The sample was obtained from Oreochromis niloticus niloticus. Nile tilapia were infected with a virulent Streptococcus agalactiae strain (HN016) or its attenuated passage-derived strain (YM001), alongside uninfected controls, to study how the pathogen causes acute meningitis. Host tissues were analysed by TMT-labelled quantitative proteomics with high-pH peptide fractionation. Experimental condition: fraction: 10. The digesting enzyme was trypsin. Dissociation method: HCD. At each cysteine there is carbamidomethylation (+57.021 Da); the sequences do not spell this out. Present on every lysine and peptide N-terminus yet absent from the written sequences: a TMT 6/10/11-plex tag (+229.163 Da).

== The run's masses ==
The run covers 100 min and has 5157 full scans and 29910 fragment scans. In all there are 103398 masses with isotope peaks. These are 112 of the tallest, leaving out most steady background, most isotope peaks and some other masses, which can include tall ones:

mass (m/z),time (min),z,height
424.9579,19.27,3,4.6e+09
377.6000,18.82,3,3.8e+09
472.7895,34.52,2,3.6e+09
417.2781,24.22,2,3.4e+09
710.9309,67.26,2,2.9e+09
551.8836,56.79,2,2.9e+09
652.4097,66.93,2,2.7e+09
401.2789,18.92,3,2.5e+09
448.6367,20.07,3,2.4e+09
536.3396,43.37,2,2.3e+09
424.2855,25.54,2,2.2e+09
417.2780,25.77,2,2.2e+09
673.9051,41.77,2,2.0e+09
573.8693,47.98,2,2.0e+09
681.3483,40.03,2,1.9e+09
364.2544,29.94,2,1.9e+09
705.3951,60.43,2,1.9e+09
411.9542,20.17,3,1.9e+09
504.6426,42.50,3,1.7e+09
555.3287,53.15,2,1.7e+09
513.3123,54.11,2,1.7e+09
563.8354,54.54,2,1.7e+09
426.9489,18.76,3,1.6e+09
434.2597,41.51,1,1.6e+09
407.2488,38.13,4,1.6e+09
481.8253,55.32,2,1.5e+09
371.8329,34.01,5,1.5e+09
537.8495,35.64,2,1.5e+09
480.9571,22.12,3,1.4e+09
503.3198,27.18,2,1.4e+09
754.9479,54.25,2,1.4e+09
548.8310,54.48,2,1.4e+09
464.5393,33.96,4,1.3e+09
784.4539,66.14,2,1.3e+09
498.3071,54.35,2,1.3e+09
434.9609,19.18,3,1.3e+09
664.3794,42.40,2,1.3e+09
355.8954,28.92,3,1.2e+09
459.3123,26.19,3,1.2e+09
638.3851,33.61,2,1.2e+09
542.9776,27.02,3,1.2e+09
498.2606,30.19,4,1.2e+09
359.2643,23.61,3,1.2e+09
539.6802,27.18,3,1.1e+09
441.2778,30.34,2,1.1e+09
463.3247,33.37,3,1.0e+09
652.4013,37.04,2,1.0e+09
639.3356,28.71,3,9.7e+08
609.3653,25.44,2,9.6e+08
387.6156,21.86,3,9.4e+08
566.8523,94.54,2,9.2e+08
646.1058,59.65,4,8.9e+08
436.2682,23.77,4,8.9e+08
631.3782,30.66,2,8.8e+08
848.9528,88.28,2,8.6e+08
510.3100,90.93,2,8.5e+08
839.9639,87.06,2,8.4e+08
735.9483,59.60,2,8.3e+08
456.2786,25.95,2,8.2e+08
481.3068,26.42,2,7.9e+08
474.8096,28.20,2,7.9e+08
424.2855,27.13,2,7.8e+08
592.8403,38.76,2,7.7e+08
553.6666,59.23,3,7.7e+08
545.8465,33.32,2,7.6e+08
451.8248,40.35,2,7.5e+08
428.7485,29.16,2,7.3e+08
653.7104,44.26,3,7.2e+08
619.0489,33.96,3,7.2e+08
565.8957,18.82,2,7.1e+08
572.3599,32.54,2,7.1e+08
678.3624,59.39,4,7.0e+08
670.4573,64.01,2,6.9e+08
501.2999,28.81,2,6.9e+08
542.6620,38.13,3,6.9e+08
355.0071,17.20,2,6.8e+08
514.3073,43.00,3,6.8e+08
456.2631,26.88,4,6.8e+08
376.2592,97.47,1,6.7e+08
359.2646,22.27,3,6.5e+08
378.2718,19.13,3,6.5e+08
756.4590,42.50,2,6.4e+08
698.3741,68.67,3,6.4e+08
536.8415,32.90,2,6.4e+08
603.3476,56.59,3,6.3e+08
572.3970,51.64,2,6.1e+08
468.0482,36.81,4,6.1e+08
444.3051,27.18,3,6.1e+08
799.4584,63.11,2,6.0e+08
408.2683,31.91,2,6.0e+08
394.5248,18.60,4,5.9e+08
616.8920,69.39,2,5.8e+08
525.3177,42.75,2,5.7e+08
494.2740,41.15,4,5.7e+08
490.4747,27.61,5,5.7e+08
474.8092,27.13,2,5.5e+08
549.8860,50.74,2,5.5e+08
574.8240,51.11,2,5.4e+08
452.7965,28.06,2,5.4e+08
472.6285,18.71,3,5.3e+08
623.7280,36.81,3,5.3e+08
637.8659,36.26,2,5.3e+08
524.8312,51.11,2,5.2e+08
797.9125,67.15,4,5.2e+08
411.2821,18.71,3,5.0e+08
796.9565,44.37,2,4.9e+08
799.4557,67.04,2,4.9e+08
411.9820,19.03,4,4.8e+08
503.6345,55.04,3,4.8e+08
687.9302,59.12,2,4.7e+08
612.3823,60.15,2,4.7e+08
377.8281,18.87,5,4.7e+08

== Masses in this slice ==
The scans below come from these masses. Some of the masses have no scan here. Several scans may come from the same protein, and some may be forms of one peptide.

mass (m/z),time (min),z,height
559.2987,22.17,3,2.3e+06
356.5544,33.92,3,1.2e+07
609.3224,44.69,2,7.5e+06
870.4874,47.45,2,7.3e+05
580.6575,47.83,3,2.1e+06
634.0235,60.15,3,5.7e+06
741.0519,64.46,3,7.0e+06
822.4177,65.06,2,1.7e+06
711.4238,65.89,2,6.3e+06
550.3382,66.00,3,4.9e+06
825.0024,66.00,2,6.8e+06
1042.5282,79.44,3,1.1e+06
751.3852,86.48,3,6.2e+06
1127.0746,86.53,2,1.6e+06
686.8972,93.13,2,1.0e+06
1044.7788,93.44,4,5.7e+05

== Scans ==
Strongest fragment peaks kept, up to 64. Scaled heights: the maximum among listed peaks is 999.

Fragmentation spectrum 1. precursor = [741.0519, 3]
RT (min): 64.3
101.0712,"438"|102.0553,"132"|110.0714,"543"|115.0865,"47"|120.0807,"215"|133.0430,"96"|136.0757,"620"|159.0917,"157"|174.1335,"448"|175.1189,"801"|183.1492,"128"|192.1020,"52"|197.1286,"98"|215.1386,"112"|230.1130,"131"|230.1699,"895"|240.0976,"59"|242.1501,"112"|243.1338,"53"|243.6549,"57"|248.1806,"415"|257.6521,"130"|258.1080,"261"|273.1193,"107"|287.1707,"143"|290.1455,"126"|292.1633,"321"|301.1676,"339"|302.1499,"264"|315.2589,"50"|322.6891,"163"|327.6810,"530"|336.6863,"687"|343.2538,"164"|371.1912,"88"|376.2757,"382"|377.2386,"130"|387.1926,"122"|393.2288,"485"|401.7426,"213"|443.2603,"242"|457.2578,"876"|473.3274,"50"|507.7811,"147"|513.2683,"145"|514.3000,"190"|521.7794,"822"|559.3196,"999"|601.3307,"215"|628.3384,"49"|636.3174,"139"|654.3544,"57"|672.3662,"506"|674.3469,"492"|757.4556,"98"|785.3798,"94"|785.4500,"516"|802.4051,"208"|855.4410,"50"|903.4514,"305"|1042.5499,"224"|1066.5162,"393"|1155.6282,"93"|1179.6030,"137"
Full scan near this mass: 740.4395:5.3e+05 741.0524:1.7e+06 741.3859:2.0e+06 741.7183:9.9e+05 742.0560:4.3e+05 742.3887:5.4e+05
Leading candidate: FHSALQEIYTQN(deam)GLVDR, almost certain, 99%
Fragment assignments: Imm-Q 101.0712; Imm-E 102.0553; Imm-H 110.0714; Imm-F 120.0807; Imm-Y 136.0757; y(1) 175.1189; internal EI-CO 215.1386; internal TQ 230.1130; intact tag 230.1699; internal QE-H2O 240.0976; internal LQ 242.1501; internal EI 243.1338; b(2)^2 257.6521; internal QE 258.1080; y(2)-NH3 273.1193; y(2) 290.1455; b(3)-H2O^2 292.1633; b(3)^2 301.1676; b(4)-H2O^2 327.6810; b(4)^2 336.6863; internal LQE 371.1912; b(1) 377.2386; b(5)^2 393.2288; b(6)^2 457.2578; b(7)-NH3^2 513.2683; b(2) 514.3000; b(7)^2 521.7794; y(5) 559.3196; b(3) 601.3307; b(4)-H2O 654.3544; b(4) 672.3662; y(6) 674.3469; a(5) 757.4556; y(7)-NH3 785.3798; b(5) 785.4500; y(7) 802.4051; y(8) 903.4514; b(7) 1042.5499; y(9) 1066.5162; b(8) 1155.6282; y(10) 1179.6030

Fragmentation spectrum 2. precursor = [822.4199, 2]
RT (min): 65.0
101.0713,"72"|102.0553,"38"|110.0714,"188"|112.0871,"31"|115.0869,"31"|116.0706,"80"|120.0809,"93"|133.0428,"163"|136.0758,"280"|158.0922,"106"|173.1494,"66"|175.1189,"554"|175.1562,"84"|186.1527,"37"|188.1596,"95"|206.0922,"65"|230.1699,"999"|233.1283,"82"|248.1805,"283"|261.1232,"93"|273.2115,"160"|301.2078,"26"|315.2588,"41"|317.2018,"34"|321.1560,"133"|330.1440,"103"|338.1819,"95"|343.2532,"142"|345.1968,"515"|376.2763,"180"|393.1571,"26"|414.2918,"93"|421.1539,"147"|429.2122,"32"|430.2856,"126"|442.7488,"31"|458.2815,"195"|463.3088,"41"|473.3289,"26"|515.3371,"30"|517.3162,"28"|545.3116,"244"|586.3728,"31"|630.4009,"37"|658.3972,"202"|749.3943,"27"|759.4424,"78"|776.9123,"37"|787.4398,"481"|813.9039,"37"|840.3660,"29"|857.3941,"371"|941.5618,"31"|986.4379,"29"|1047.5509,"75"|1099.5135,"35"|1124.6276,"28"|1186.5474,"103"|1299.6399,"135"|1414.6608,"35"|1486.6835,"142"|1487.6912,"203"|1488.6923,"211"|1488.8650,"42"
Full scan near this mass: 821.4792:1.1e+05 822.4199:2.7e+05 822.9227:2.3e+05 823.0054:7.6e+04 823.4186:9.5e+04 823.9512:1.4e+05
Leading candidate: DLSLEPYCVYR, almost certain, 99%
Fragment assignments: Imm-E 102.0553; Imm-R-NH3 112.0871; Imm-C(cam) 133.0428; Imm-Y 136.0758; y(1)-NH3 158.0922; y(1) 175.1189; intact tag 230.1699; internal PY-CO 233.1283; internal PY 261.1232; a(1) 317.2018; y(2)-NH3 321.1560; y(2) 338.1819; b(1) 345.1968; internal PYC 421.1539; a(2) 430.2856; b(2) 458.2815; a(3) 517.3162; b(3) 545.3116; a(4) 630.4009; b(4) 658.3972; a(5) 759.4424; b(5) 787.4398; precursor-NH3^2 813.9039; y(6)-NH3 840.3660; y(6) 857.3941; y(7) 986.4379; b(7) 1047.5509; y(8) 1099.5135; y(9) 1186.5474; y(10) 1299.6399

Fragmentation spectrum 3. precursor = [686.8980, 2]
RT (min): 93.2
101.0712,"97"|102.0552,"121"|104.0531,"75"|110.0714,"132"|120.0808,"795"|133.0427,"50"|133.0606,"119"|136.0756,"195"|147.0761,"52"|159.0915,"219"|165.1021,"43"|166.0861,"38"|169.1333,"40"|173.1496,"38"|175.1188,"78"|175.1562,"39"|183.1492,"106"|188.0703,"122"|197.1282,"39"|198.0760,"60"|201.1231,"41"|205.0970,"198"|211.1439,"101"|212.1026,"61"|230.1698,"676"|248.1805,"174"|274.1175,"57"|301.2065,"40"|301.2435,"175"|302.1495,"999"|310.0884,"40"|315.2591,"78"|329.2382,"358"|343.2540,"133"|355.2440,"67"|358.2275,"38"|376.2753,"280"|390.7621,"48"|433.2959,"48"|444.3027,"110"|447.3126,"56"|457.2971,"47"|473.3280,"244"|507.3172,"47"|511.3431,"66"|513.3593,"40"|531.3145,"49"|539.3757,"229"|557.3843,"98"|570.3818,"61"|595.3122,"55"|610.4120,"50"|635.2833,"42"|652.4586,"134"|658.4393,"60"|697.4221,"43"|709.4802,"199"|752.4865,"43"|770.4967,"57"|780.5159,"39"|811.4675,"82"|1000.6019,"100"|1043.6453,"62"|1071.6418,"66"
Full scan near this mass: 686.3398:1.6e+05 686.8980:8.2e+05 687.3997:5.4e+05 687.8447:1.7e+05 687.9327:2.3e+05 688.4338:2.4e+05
Leading candidate: VPLIGFSGAPW, almost certain, 99%
Fragment assignments: Imm-F 120.0808; Imm-W 159.0915; internal PL-CO 183.1492; y(1) 205.0970; internal PL 211.1439; intact tag 230.1698; a(1) 301.2435; y(2) 302.1495; b(1) 329.2382; b(3) 539.3757; b(4) 652.4586; b(5) 709.4802; b(8) 1000.6019; a(9) 1043.6453; b(9) 1071.6418

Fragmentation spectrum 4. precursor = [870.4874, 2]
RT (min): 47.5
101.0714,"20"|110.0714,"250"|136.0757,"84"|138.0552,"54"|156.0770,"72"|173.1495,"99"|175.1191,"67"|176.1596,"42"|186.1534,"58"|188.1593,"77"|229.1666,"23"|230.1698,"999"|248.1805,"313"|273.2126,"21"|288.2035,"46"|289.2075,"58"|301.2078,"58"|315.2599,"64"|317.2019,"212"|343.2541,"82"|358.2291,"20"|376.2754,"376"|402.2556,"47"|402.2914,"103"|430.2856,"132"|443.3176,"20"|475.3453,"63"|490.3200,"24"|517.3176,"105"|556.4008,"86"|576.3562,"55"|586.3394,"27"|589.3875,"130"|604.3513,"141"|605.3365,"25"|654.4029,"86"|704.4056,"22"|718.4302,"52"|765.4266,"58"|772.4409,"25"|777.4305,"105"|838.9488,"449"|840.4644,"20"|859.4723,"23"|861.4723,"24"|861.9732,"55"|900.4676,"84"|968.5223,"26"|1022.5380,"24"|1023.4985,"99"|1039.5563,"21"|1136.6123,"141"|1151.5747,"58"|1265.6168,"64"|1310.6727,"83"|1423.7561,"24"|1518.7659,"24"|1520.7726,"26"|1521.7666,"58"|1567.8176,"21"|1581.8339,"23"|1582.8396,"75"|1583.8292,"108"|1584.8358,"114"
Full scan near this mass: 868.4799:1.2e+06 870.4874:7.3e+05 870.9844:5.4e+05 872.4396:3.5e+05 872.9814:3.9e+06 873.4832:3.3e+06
Leading candidate: SISSPASYENVK, almost certain, 99%
Fragment assignments: Imm-Y 136.0757; intact tag 230.1698; a(1) 289.2075; b(1) 317.2019; y(1) 376.2754; a(2) 402.2914; b(2) 430.2856; y(2) 475.3453; b(3) 517.3176; a(4) 576.3562; b(4)-H2O 586.3394; y(3) 589.3875; b(4) 604.3513; y(4) 718.4302; b(6) 772.4409; b(7) 859.4723; precursor-H2O^2 861.4723; precursor-NH3^2 861.9732; y(6) 968.5223; b(8) 1022.5380; y(7) 1039.5563; y(8) 1136.6123; b(9) 1151.5747; b(10) 1265.6168; y(10) 1310.6727; y(11) 1423.7561

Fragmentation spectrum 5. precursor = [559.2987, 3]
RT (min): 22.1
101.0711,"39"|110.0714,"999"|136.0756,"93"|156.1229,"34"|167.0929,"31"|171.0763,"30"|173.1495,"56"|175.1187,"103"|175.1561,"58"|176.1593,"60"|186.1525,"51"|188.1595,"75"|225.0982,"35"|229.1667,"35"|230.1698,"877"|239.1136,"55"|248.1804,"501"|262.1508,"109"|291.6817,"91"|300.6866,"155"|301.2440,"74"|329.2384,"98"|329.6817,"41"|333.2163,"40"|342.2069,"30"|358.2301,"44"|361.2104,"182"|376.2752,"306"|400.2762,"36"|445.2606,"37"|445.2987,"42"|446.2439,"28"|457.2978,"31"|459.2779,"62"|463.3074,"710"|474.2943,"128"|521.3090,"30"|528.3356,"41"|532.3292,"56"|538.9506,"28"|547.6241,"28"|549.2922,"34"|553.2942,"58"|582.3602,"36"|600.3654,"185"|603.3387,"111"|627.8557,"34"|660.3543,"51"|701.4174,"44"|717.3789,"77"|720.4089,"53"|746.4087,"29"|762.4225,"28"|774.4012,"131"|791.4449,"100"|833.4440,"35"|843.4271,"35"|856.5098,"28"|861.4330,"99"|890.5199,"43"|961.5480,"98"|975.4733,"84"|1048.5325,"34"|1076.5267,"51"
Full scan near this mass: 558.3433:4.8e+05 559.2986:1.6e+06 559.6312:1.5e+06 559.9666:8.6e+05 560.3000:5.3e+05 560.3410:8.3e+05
Leading candidate: MIEGGGSNTHSK, almost certain, 99%
Fragment assignments: Imm-H 110.0714; internal HS 225.0982; intact tag 230.1698; internal TH 239.1136; y(3)-H2O^2 291.6817; y(3)^2 300.6866; a(1) 333.2163; y(4)-H2O^2 342.2069; b(1) 361.2104; y(1) 376.2752; y(2)-H2O 445.2987; y(2) 463.3074; b(2) 474.2943; precursor-H2O^3 553.2942; y(3)-H2O 582.3602; y(3) 600.3654; b(3) 603.3387; b(4) 660.3543; y(4) 701.4174; b(5) 717.3789; a(6) 746.4087; b(6) 774.4012; a(7) 833.4440; b(7)-H2O 843.4271; b(7) 861.4330; b(8) 975.4733; a(9) 1048.5325; b(9) 1076.5267

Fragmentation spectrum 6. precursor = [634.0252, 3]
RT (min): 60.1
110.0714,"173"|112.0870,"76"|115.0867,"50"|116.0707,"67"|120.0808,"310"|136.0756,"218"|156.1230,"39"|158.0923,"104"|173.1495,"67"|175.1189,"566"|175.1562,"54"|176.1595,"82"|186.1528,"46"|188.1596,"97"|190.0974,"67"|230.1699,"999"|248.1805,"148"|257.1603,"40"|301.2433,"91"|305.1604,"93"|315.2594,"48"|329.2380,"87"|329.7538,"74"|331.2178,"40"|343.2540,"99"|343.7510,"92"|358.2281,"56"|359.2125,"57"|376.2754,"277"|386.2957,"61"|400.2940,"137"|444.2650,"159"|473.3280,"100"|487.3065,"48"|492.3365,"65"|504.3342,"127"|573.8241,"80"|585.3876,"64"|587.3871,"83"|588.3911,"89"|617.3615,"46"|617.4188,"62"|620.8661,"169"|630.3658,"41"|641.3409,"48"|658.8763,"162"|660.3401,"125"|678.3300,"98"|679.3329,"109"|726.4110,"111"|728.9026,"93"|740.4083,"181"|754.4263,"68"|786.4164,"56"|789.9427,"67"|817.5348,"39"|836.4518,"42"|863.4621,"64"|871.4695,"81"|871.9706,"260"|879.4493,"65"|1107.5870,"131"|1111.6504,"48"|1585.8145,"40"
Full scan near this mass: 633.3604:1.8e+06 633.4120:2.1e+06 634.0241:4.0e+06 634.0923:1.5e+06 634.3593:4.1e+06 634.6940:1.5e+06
Leading candidate: VDTDKELGYVFR, almost certain, 99%
Fragment assignments: Imm-R-NH3 112.0870; Imm-F 120.0808; Imm-Y 136.0756; y(1)-NH3 158.0923; y(1) 175.1189; intact tag 230.1699; a(1) 301.2433; y(2)-NH3 305.1604; b(1) 329.2380; b(2) 444.2650; b(6)^2 573.8241; y(8)^2 620.8661; b(7)^2 630.3658; y(5) 641.3409; b(8)^2 658.8763; b(4) 660.3401; y(10)^2 728.9026; b(9)^2 740.4083; y(6) 754.4263; y(11)^2 786.4164; b(10)^2 789.9427

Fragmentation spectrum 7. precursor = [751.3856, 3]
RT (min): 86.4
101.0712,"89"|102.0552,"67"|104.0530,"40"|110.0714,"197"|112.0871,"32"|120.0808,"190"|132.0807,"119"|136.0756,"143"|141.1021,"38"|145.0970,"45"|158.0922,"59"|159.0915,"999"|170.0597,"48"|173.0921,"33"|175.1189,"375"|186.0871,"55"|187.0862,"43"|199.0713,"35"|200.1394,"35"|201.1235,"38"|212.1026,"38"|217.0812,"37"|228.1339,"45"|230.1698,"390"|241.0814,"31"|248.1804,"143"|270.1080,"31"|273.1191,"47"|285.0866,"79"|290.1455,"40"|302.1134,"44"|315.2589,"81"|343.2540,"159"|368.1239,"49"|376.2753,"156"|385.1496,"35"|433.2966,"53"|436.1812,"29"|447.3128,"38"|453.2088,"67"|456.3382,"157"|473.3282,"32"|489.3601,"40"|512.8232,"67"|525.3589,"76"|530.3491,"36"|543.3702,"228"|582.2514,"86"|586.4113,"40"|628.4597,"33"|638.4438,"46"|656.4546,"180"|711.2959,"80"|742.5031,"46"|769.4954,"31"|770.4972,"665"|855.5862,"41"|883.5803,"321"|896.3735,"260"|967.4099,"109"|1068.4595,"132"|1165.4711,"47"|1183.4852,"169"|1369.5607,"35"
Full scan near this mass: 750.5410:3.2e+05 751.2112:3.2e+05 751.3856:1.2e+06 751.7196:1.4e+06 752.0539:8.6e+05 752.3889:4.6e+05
Leading candidate: IISLNLWDTAGQEEYDR, almost certain, 99%
Fragment assignments: Imm-Q 101.0712; Imm-E 102.0552; Imm-R-NH3 112.0871; Imm-Y 136.0756; internal TA-CO 145.0970; y(1)-NH3 158.0922; Imm-W 159.0915; internal TA 173.0921; y(1) 175.1189; internal GQ 186.0871; internal DT-H2O 199.0713; internal LN-CO 200.1394; internal IS 201.1235; internal DT 217.0812; internal LN 228.1339; intact tag 230.1698; y(2)-NH3 273.1191; y(2) 290.1455; internal WD 302.1134; a(1) 315.2589; b(1) 343.2540; y(3)-NH3 436.1812; y(3) 453.2088; b(2) 456.3382; b(3)-H2O 525.3589; b(3) 543.3702; y(4) 582.2514; a(4) 628.4597; b(4)-H2O 638.4438; b(4) 656.4546; y(5) 711.2959; a(5) 742.5031; b(5) 770.4972; a(6) 855.5862; b(6) 883.5803; y(7) 896.3735; y(8) 967.4099; y(9) 1068.4595; y(10)-H2O 1165.4711; y(10) 1183.4852; y(11) 1369.5607

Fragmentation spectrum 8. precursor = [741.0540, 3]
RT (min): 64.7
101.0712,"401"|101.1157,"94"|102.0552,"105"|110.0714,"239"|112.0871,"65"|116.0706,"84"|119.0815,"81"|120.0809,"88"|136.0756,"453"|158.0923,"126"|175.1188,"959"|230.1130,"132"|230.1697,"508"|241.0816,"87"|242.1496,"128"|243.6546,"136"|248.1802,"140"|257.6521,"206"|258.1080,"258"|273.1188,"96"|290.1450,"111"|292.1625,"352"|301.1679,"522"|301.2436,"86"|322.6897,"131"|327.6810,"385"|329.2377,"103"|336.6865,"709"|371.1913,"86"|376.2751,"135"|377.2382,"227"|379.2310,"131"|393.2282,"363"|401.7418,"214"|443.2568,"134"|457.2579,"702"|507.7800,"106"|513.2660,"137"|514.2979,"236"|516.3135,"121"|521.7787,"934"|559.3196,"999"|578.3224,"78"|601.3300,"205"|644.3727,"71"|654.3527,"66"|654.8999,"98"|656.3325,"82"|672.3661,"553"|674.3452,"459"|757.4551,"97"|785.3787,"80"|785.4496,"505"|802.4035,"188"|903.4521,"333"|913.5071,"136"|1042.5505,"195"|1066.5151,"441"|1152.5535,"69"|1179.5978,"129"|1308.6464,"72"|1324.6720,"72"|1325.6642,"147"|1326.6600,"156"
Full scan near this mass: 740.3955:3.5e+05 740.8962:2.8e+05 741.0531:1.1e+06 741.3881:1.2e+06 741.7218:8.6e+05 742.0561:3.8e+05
Same precursor as scan 1 and at about the same time. Recurring here: scan 1's y(1), y(2), y(5), y(6), y(7), y(8), y(9) and y(10).
Leading candidate: FHSALQEIYTQN(deam)GLVDR, almost certain, 99%
Fragment assignments: Imm-Q 101.0712; Imm-E 102.0552; Imm-H 110.0714; Imm-R-NH3 112.0871; Imm-F 120.0809; Imm-Y 136.0756; y(1)-NH3 158.0923; y(1) 175.1188; internal TQ 230.1130; intact tag 230.1697; internal LQ 242.1496; b(2)^2 257.6521; internal QE 258.1080; y(2)-NH3 273.1188; y(2) 290.1450; b(3)-H2O^2 292.1625; b(3)^2 301.1679; b(4)-H2O^2 327.6810; b(4)^2 336.6865; internal LQE 371.1913; b(1) 377.2382; b(5)^2 393.2282; b(6)^2 457.2579; b(7)-NH3^2 513.2660; b(2) 514.2979; b(7)^2 521.7787; y(5) 559.3196; b(8)^2 578.3224; b(3) 601.3300; a(4) 644.3727; b(4)-H2O 654.3527; y(6)-H2O 656.3325; b(4) 672.3661; y(6) 674.3452; a(5) 757.4551; y(7)-NH3 785.3787; b(5) 785.4496; y(7) 802.4035; y(8) 903.4521; b(6) 913.5071; b(7) 1042.5505; y(9) 1066.5151; y(10) 1179.5978; y(11) 1308.6464

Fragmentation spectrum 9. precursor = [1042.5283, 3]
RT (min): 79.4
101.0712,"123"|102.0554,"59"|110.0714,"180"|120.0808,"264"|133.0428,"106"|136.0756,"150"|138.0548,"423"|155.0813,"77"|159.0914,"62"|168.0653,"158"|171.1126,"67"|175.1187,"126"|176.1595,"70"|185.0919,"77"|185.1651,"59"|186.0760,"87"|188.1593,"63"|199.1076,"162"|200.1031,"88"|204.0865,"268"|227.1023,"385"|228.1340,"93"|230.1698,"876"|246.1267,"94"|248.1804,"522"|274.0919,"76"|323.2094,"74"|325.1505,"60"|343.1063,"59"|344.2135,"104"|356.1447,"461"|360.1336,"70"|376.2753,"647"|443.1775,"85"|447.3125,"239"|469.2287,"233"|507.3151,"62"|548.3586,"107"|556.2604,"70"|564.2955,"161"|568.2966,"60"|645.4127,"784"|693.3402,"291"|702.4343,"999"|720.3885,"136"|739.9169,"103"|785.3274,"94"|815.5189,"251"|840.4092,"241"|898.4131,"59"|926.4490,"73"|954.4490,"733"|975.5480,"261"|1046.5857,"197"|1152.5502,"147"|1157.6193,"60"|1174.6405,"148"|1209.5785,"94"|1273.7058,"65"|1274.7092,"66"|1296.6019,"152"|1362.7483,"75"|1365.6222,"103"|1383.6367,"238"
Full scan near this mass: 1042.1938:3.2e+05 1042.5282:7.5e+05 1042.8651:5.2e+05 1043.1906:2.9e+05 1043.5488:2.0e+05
Leading candidate: NGYEFNPTGSSPEELVQACLGPTAK as its M+1 isotope, almost certain, 99%
Fragment assignments: Imm-Q 101.0712; Imm-E 102.0554; Imm-F 120.0808; Imm-C(cam) 133.0428; Imm-Y 136.0756; internal GP 155.0813; internal LG 171.1126; internal SP 185.0919; internal PT 199.1076; internal QA 200.1031; internal PE 227.1023; internal VQ 228.1340; intact tag 230.1698; y(4)^2 323.2094; b(1) 344.2135; internal PEE 356.1447; internal QAC 360.1336; y(1) 376.2753; internal SPEE 443.1775; y(2) 447.3125; internal PEEL 469.2287; y(3) 548.3586; b(3) 564.2955; internal PEELV 568.2966; y(4) 645.4127; b(4) 693.3402; y(5) 702.4343; y(6) 815.5189; b(5) 840.4092; b(6) 954.4490; y(7) 975.5480; y(8) 1046.5857; b(8) 1152.5502; y(9)-NH3 1157.6193; y(9) 1174.6405; b(9) 1209.5785; y(10) 1273.7058; y(10) isotope 1274.7092; b(10) 1296.6019; b(11)-H2O 1365.6222; b(11) 1383.6367

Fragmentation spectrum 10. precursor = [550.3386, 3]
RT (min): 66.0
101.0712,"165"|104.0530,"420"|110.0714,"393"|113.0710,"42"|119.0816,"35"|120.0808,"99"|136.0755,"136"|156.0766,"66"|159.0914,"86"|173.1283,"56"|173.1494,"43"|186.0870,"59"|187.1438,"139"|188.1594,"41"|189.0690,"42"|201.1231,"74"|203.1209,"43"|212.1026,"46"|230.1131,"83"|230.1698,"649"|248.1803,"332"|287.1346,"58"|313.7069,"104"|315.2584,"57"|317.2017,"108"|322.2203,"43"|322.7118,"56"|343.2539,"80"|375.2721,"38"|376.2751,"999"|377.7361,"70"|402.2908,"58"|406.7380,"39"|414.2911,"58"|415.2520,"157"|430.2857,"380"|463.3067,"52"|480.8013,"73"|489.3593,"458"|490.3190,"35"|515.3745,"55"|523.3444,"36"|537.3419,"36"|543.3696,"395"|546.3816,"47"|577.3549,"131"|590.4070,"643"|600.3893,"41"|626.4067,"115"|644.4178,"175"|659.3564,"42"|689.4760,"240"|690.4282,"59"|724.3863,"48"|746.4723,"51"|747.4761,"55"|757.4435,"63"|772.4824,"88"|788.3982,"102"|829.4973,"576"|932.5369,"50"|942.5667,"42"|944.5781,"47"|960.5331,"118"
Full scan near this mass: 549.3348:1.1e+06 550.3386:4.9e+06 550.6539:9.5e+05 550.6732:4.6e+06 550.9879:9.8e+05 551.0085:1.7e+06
Leading candidate: SLITQGMVTIK, almost certain, 99%
Fragment assignments: Imm-Q 101.0712; Imm-M 104.0530; internal VT-CO 173.1283; internal QG 186.0870; internal GM 189.0690; internal VT 201.1231; internal TQ-H2O 212.1026; internal TQ 230.1131; intact tag 230.1698; internal TQG 287.1346; b(1) 317.2017; y(1) 376.2751; a(2) 402.2908; b(2) 430.2857; y(2) 489.3593; a(3) 515.3745; b(3) 543.3696; y(3) 590.4070; b(4)-H2O 626.4067; b(4) 644.4178; y(4) 689.4760; b(5) 772.4824; b(6) 829.4973; a(7) 932.5369; b(7) 960.5331

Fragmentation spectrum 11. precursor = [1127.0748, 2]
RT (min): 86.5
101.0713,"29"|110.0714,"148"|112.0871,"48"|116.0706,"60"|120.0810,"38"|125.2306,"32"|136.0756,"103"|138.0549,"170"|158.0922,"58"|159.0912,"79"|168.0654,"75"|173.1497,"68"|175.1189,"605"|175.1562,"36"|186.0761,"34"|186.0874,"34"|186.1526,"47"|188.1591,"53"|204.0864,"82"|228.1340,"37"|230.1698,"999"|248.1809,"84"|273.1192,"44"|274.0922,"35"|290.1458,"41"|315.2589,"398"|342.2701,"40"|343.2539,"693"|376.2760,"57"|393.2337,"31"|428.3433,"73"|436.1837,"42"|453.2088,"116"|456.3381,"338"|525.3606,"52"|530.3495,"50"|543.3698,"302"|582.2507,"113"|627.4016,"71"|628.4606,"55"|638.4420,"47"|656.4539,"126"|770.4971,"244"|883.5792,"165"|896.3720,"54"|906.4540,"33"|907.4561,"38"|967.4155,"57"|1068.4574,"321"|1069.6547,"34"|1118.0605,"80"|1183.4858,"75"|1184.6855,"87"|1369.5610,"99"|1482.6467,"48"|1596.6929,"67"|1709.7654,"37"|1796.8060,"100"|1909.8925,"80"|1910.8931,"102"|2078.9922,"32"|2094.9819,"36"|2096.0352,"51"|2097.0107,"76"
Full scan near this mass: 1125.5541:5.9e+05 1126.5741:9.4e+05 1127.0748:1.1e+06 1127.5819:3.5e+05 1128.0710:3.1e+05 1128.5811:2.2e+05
Leading candidate: IISLNLWDTAGQEEYDR as its M+1 isotope, almost certain, 99%
Fragment assignments: Imm-Q 101.0713; Imm-R-NH3 112.0871; Imm-Y 136.0756; y(1)-NH3 158.0922; Imm-W 159.0912; y(1) 175.1189; internal GQ 186.0874; internal LN 228.1340; intact tag 230.1698; y(2)-NH3 273.1192; y(2) 290.1458; a(1) 315.2589; b(1) 343.2539; a(2) 428.3433; y(3)-NH3 436.1837; y(3) 453.2088; b(2) 456.3381; b(3)-H2O 525.3606; b(3) 543.3698; y(4) 582.2507; a(4) 628.4606; b(4)-H2O 638.4420; b(4) 656.4539; b(5) 770.4971; b(6) 883.5792; y(7) 896.3720; y(8) 967.4155; y(9) 1068.4574; b(7) 1069.6547; precursor-NH3^2 1118.0605; y(10) 1183.4858; b(8) 1184.6855; y(11) 1369.5610; y(12) 1482.6467; y(13) 1596.6929; y(14) 1709.7654; y(15) 1796.8060; y(16) 1909.8925; y(16) isotope 1910.8931

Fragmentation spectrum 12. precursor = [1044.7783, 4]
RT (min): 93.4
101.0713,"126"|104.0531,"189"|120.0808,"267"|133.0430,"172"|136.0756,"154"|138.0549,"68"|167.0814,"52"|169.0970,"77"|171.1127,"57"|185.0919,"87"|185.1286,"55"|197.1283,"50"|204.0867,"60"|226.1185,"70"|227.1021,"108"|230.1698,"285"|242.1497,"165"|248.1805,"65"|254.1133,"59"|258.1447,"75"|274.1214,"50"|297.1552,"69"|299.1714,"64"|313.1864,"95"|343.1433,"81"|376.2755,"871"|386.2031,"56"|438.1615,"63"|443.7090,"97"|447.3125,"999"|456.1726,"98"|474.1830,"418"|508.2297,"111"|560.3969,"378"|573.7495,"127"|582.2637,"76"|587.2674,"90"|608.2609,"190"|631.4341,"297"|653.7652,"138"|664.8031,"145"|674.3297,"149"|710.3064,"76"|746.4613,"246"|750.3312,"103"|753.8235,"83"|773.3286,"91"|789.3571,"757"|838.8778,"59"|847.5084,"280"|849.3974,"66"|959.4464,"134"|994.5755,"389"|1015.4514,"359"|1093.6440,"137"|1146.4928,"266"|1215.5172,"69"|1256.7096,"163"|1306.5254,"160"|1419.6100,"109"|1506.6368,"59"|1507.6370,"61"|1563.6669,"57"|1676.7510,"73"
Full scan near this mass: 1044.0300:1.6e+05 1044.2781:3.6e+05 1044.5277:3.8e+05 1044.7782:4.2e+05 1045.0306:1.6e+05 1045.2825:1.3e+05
Leading candidate: ASGGGDDPEMCLSGLQLALTGAPSSSDIYVFTDALAK as its M+3 isotope, almost certain, 99%
Fragment assignments: Imm-Q 101.0713; Imm-M 104.0531; Imm-F 120.0808; Imm-C(cam) 133.0430; Imm-Y 136.0756; internal PS-H2O 167.0814; internal AP 169.0970; internal GL 171.1127; internal PS 185.0919; internal LA 185.1286; internal GAP 226.1185; internal PE 227.1021; intact tag 230.1698; internal LQ 242.1497; internal LSG 258.1447; internal CL 274.1214; internal GLQ 299.1714; internal QLA 313.1864; y(1) 376.2755; internal SGLQ 386.2031; y(2) 447.3125; internal PSSSD 474.1830; y(3) 560.3969; internal PSSSDI 587.2674; y(4) 631.4341; b(6) 674.3297; y(5) 746.4613; b(7) 789.3571; y(6) 847.5084; y(7) 994.5755; b(9) 1015.4514; y(8) 1093.6440; b(10) 1146.4928; y(9) 1256.7096; b(11) 1306.5254; b(12) 1419.6100; b(13) 1506.6368; b(13) isotope 1507.6370; b(14) 1563.6669; b(15) 1676.7510

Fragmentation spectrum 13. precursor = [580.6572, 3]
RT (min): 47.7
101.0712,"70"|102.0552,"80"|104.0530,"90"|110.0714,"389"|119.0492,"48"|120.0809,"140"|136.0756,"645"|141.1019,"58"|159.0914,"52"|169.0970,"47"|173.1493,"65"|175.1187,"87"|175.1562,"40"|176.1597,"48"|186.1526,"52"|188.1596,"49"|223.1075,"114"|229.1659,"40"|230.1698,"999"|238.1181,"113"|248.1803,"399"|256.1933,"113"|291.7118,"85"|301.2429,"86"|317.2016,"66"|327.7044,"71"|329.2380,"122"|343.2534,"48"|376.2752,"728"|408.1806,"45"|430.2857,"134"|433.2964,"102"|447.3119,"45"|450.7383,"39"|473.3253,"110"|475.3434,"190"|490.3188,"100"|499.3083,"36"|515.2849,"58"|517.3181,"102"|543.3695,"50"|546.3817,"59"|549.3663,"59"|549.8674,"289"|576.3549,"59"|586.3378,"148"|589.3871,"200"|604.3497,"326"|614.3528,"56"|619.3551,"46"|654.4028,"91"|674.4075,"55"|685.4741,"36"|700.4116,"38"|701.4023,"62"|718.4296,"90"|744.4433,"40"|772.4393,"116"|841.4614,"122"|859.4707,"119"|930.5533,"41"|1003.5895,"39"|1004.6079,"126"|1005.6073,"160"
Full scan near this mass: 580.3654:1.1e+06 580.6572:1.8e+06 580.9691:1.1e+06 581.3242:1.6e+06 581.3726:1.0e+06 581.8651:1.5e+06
The same neutral mass as scan 4, in a different charge state and at about the same time. Shared peaks include that scan's b(3), b(4), b(6), b(7), y(1), y(2), y(3) and y(4).
Leading candidate: SISSPASYENVK, almost certain, 99%
Fragment assignments: Imm-E 102.0552; Imm-Y 136.0756; intact tag 230.1698; b(1) 317.2016; y(1) 376.2752; b(2) 430.2857; y(2) 475.3434; b(3)-H2O 499.3083; b(3) 517.3181; a(4) 576.3549; b(4)-H2O 586.3378; y(3) 589.3871; b(4) 604.3497; y(4)-H2O 700.4116; b(5) 701.4023; y(4) 718.4296; a(6) 744.4433; b(6) 772.4393; b(7)-H2O 841.4614; b(7) 859.4707

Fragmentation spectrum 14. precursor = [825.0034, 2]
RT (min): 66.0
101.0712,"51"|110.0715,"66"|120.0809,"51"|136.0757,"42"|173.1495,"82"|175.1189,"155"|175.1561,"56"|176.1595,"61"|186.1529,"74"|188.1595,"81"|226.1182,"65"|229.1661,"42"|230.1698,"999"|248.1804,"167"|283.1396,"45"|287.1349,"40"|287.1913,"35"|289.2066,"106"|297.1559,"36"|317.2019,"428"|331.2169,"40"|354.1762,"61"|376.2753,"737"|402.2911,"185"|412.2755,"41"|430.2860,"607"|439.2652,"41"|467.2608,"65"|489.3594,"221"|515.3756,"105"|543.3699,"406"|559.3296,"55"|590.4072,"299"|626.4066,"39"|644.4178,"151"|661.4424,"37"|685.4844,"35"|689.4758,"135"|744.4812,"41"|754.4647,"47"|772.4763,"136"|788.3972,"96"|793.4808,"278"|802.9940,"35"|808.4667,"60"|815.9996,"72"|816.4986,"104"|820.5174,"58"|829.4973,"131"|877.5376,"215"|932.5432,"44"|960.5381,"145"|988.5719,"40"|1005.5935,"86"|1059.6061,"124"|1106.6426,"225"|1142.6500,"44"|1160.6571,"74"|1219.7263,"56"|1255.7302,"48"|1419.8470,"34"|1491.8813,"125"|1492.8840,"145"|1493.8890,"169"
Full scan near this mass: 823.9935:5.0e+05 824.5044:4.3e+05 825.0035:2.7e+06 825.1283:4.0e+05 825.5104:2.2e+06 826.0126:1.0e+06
The same neutral mass as scan 10, at another charge and at about the same time. Shared peaks include that scan's b(4), b(5), b(6), b(7), y(1), y(2), y(3) and y(4).
Leading candidate: SLITQGMVTIK, almost certain, 99%
Fragment assignments: Imm-Q 101.0712; intact tag 230.1698; internal TQG 287.1349; a(1) 289.2066; b(1) 317.2019; y(1) 376.2753; a(2) 402.2911; b(2)-H2O 412.2755; b(2) 430.2860; y(2) 489.3594; a(3) 515.3756; b(3) 543.3699; y(3) 590.4072; b(4)-H2O 626.4066; b(4) 644.4178; y(4) 689.4758; a(5) 744.4812; b(5)-H2O 754.4647; b(5) 772.4763; precursor-H2O^2 815.9996; precursor-NH3^2 816.4986; y(5) 820.5174; b(6) 829.4973; y(6) 877.5376; a(7) 932.5432; b(7) 960.5381; y(7)-NH3 988.5719; y(7) 1005.5935; b(8) 1059.6061; y(8) 1106.6426; b(9)-H2O 1142.6500; b(9) 1160.6571; y(9) 1219.7263; b(10)-H2O 1255.7302

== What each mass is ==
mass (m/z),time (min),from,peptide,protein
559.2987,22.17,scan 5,MIEGGGSNTHSK,UROD
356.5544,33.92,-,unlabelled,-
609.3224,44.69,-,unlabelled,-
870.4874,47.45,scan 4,SISSPASYENVK,RHOG
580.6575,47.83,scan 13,SISSPASYENVK,RHOG
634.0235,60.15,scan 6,VDTDKELGYVFR,UROD
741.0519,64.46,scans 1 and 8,FHSALQEIYTQN(deam)GLVDR,vwa11
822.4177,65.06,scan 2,DLSLEPYCVYR,SERPINC1
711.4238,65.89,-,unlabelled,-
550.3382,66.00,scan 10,SLITQGMVTIK,vwa11
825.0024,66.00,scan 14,SLITQGMVTIK,vwa11
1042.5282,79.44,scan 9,NGYEFNPTGSSPEELVQACLGPTAK as its M+1 isotope,vwa11
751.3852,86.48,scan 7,IISLNLWDTAGQEEYDR,RHOG
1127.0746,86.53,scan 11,IISLNLWDTAGQEEYDR as its M+1 isotope,RHOG
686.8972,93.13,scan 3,VPLIGFSGAPW,UROD
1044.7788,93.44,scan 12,ASGGGDDPEMCLSGLQLALTGAPSSSDIYVFTDALAK as its M+3 isotope,vwa11

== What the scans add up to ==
- Scans 1, 8, 9, 10, 12 and 14: 4 peptides of von Willebrand factor A domain-containing protein 7 (vwa11, I3J676). These scans cover residues 64-88, 96-112, 132-142 and 381-417 of its 934 residues.
- Scans 3, 5 and 6: 3 peptides of Uroporphyrinogen decarboxylase (UROD, A0A669CQX0). These scans cover residues 127-138, 151-161 and 167-178 of its 369 residues.
- Scans 4, 7, 11 and 13: 2 peptides of Rho-related GTP-binding protein RhoG (RHOG, A0A669CDC3). These scans cover residues 50-66 and 83-94 of its 191 residues.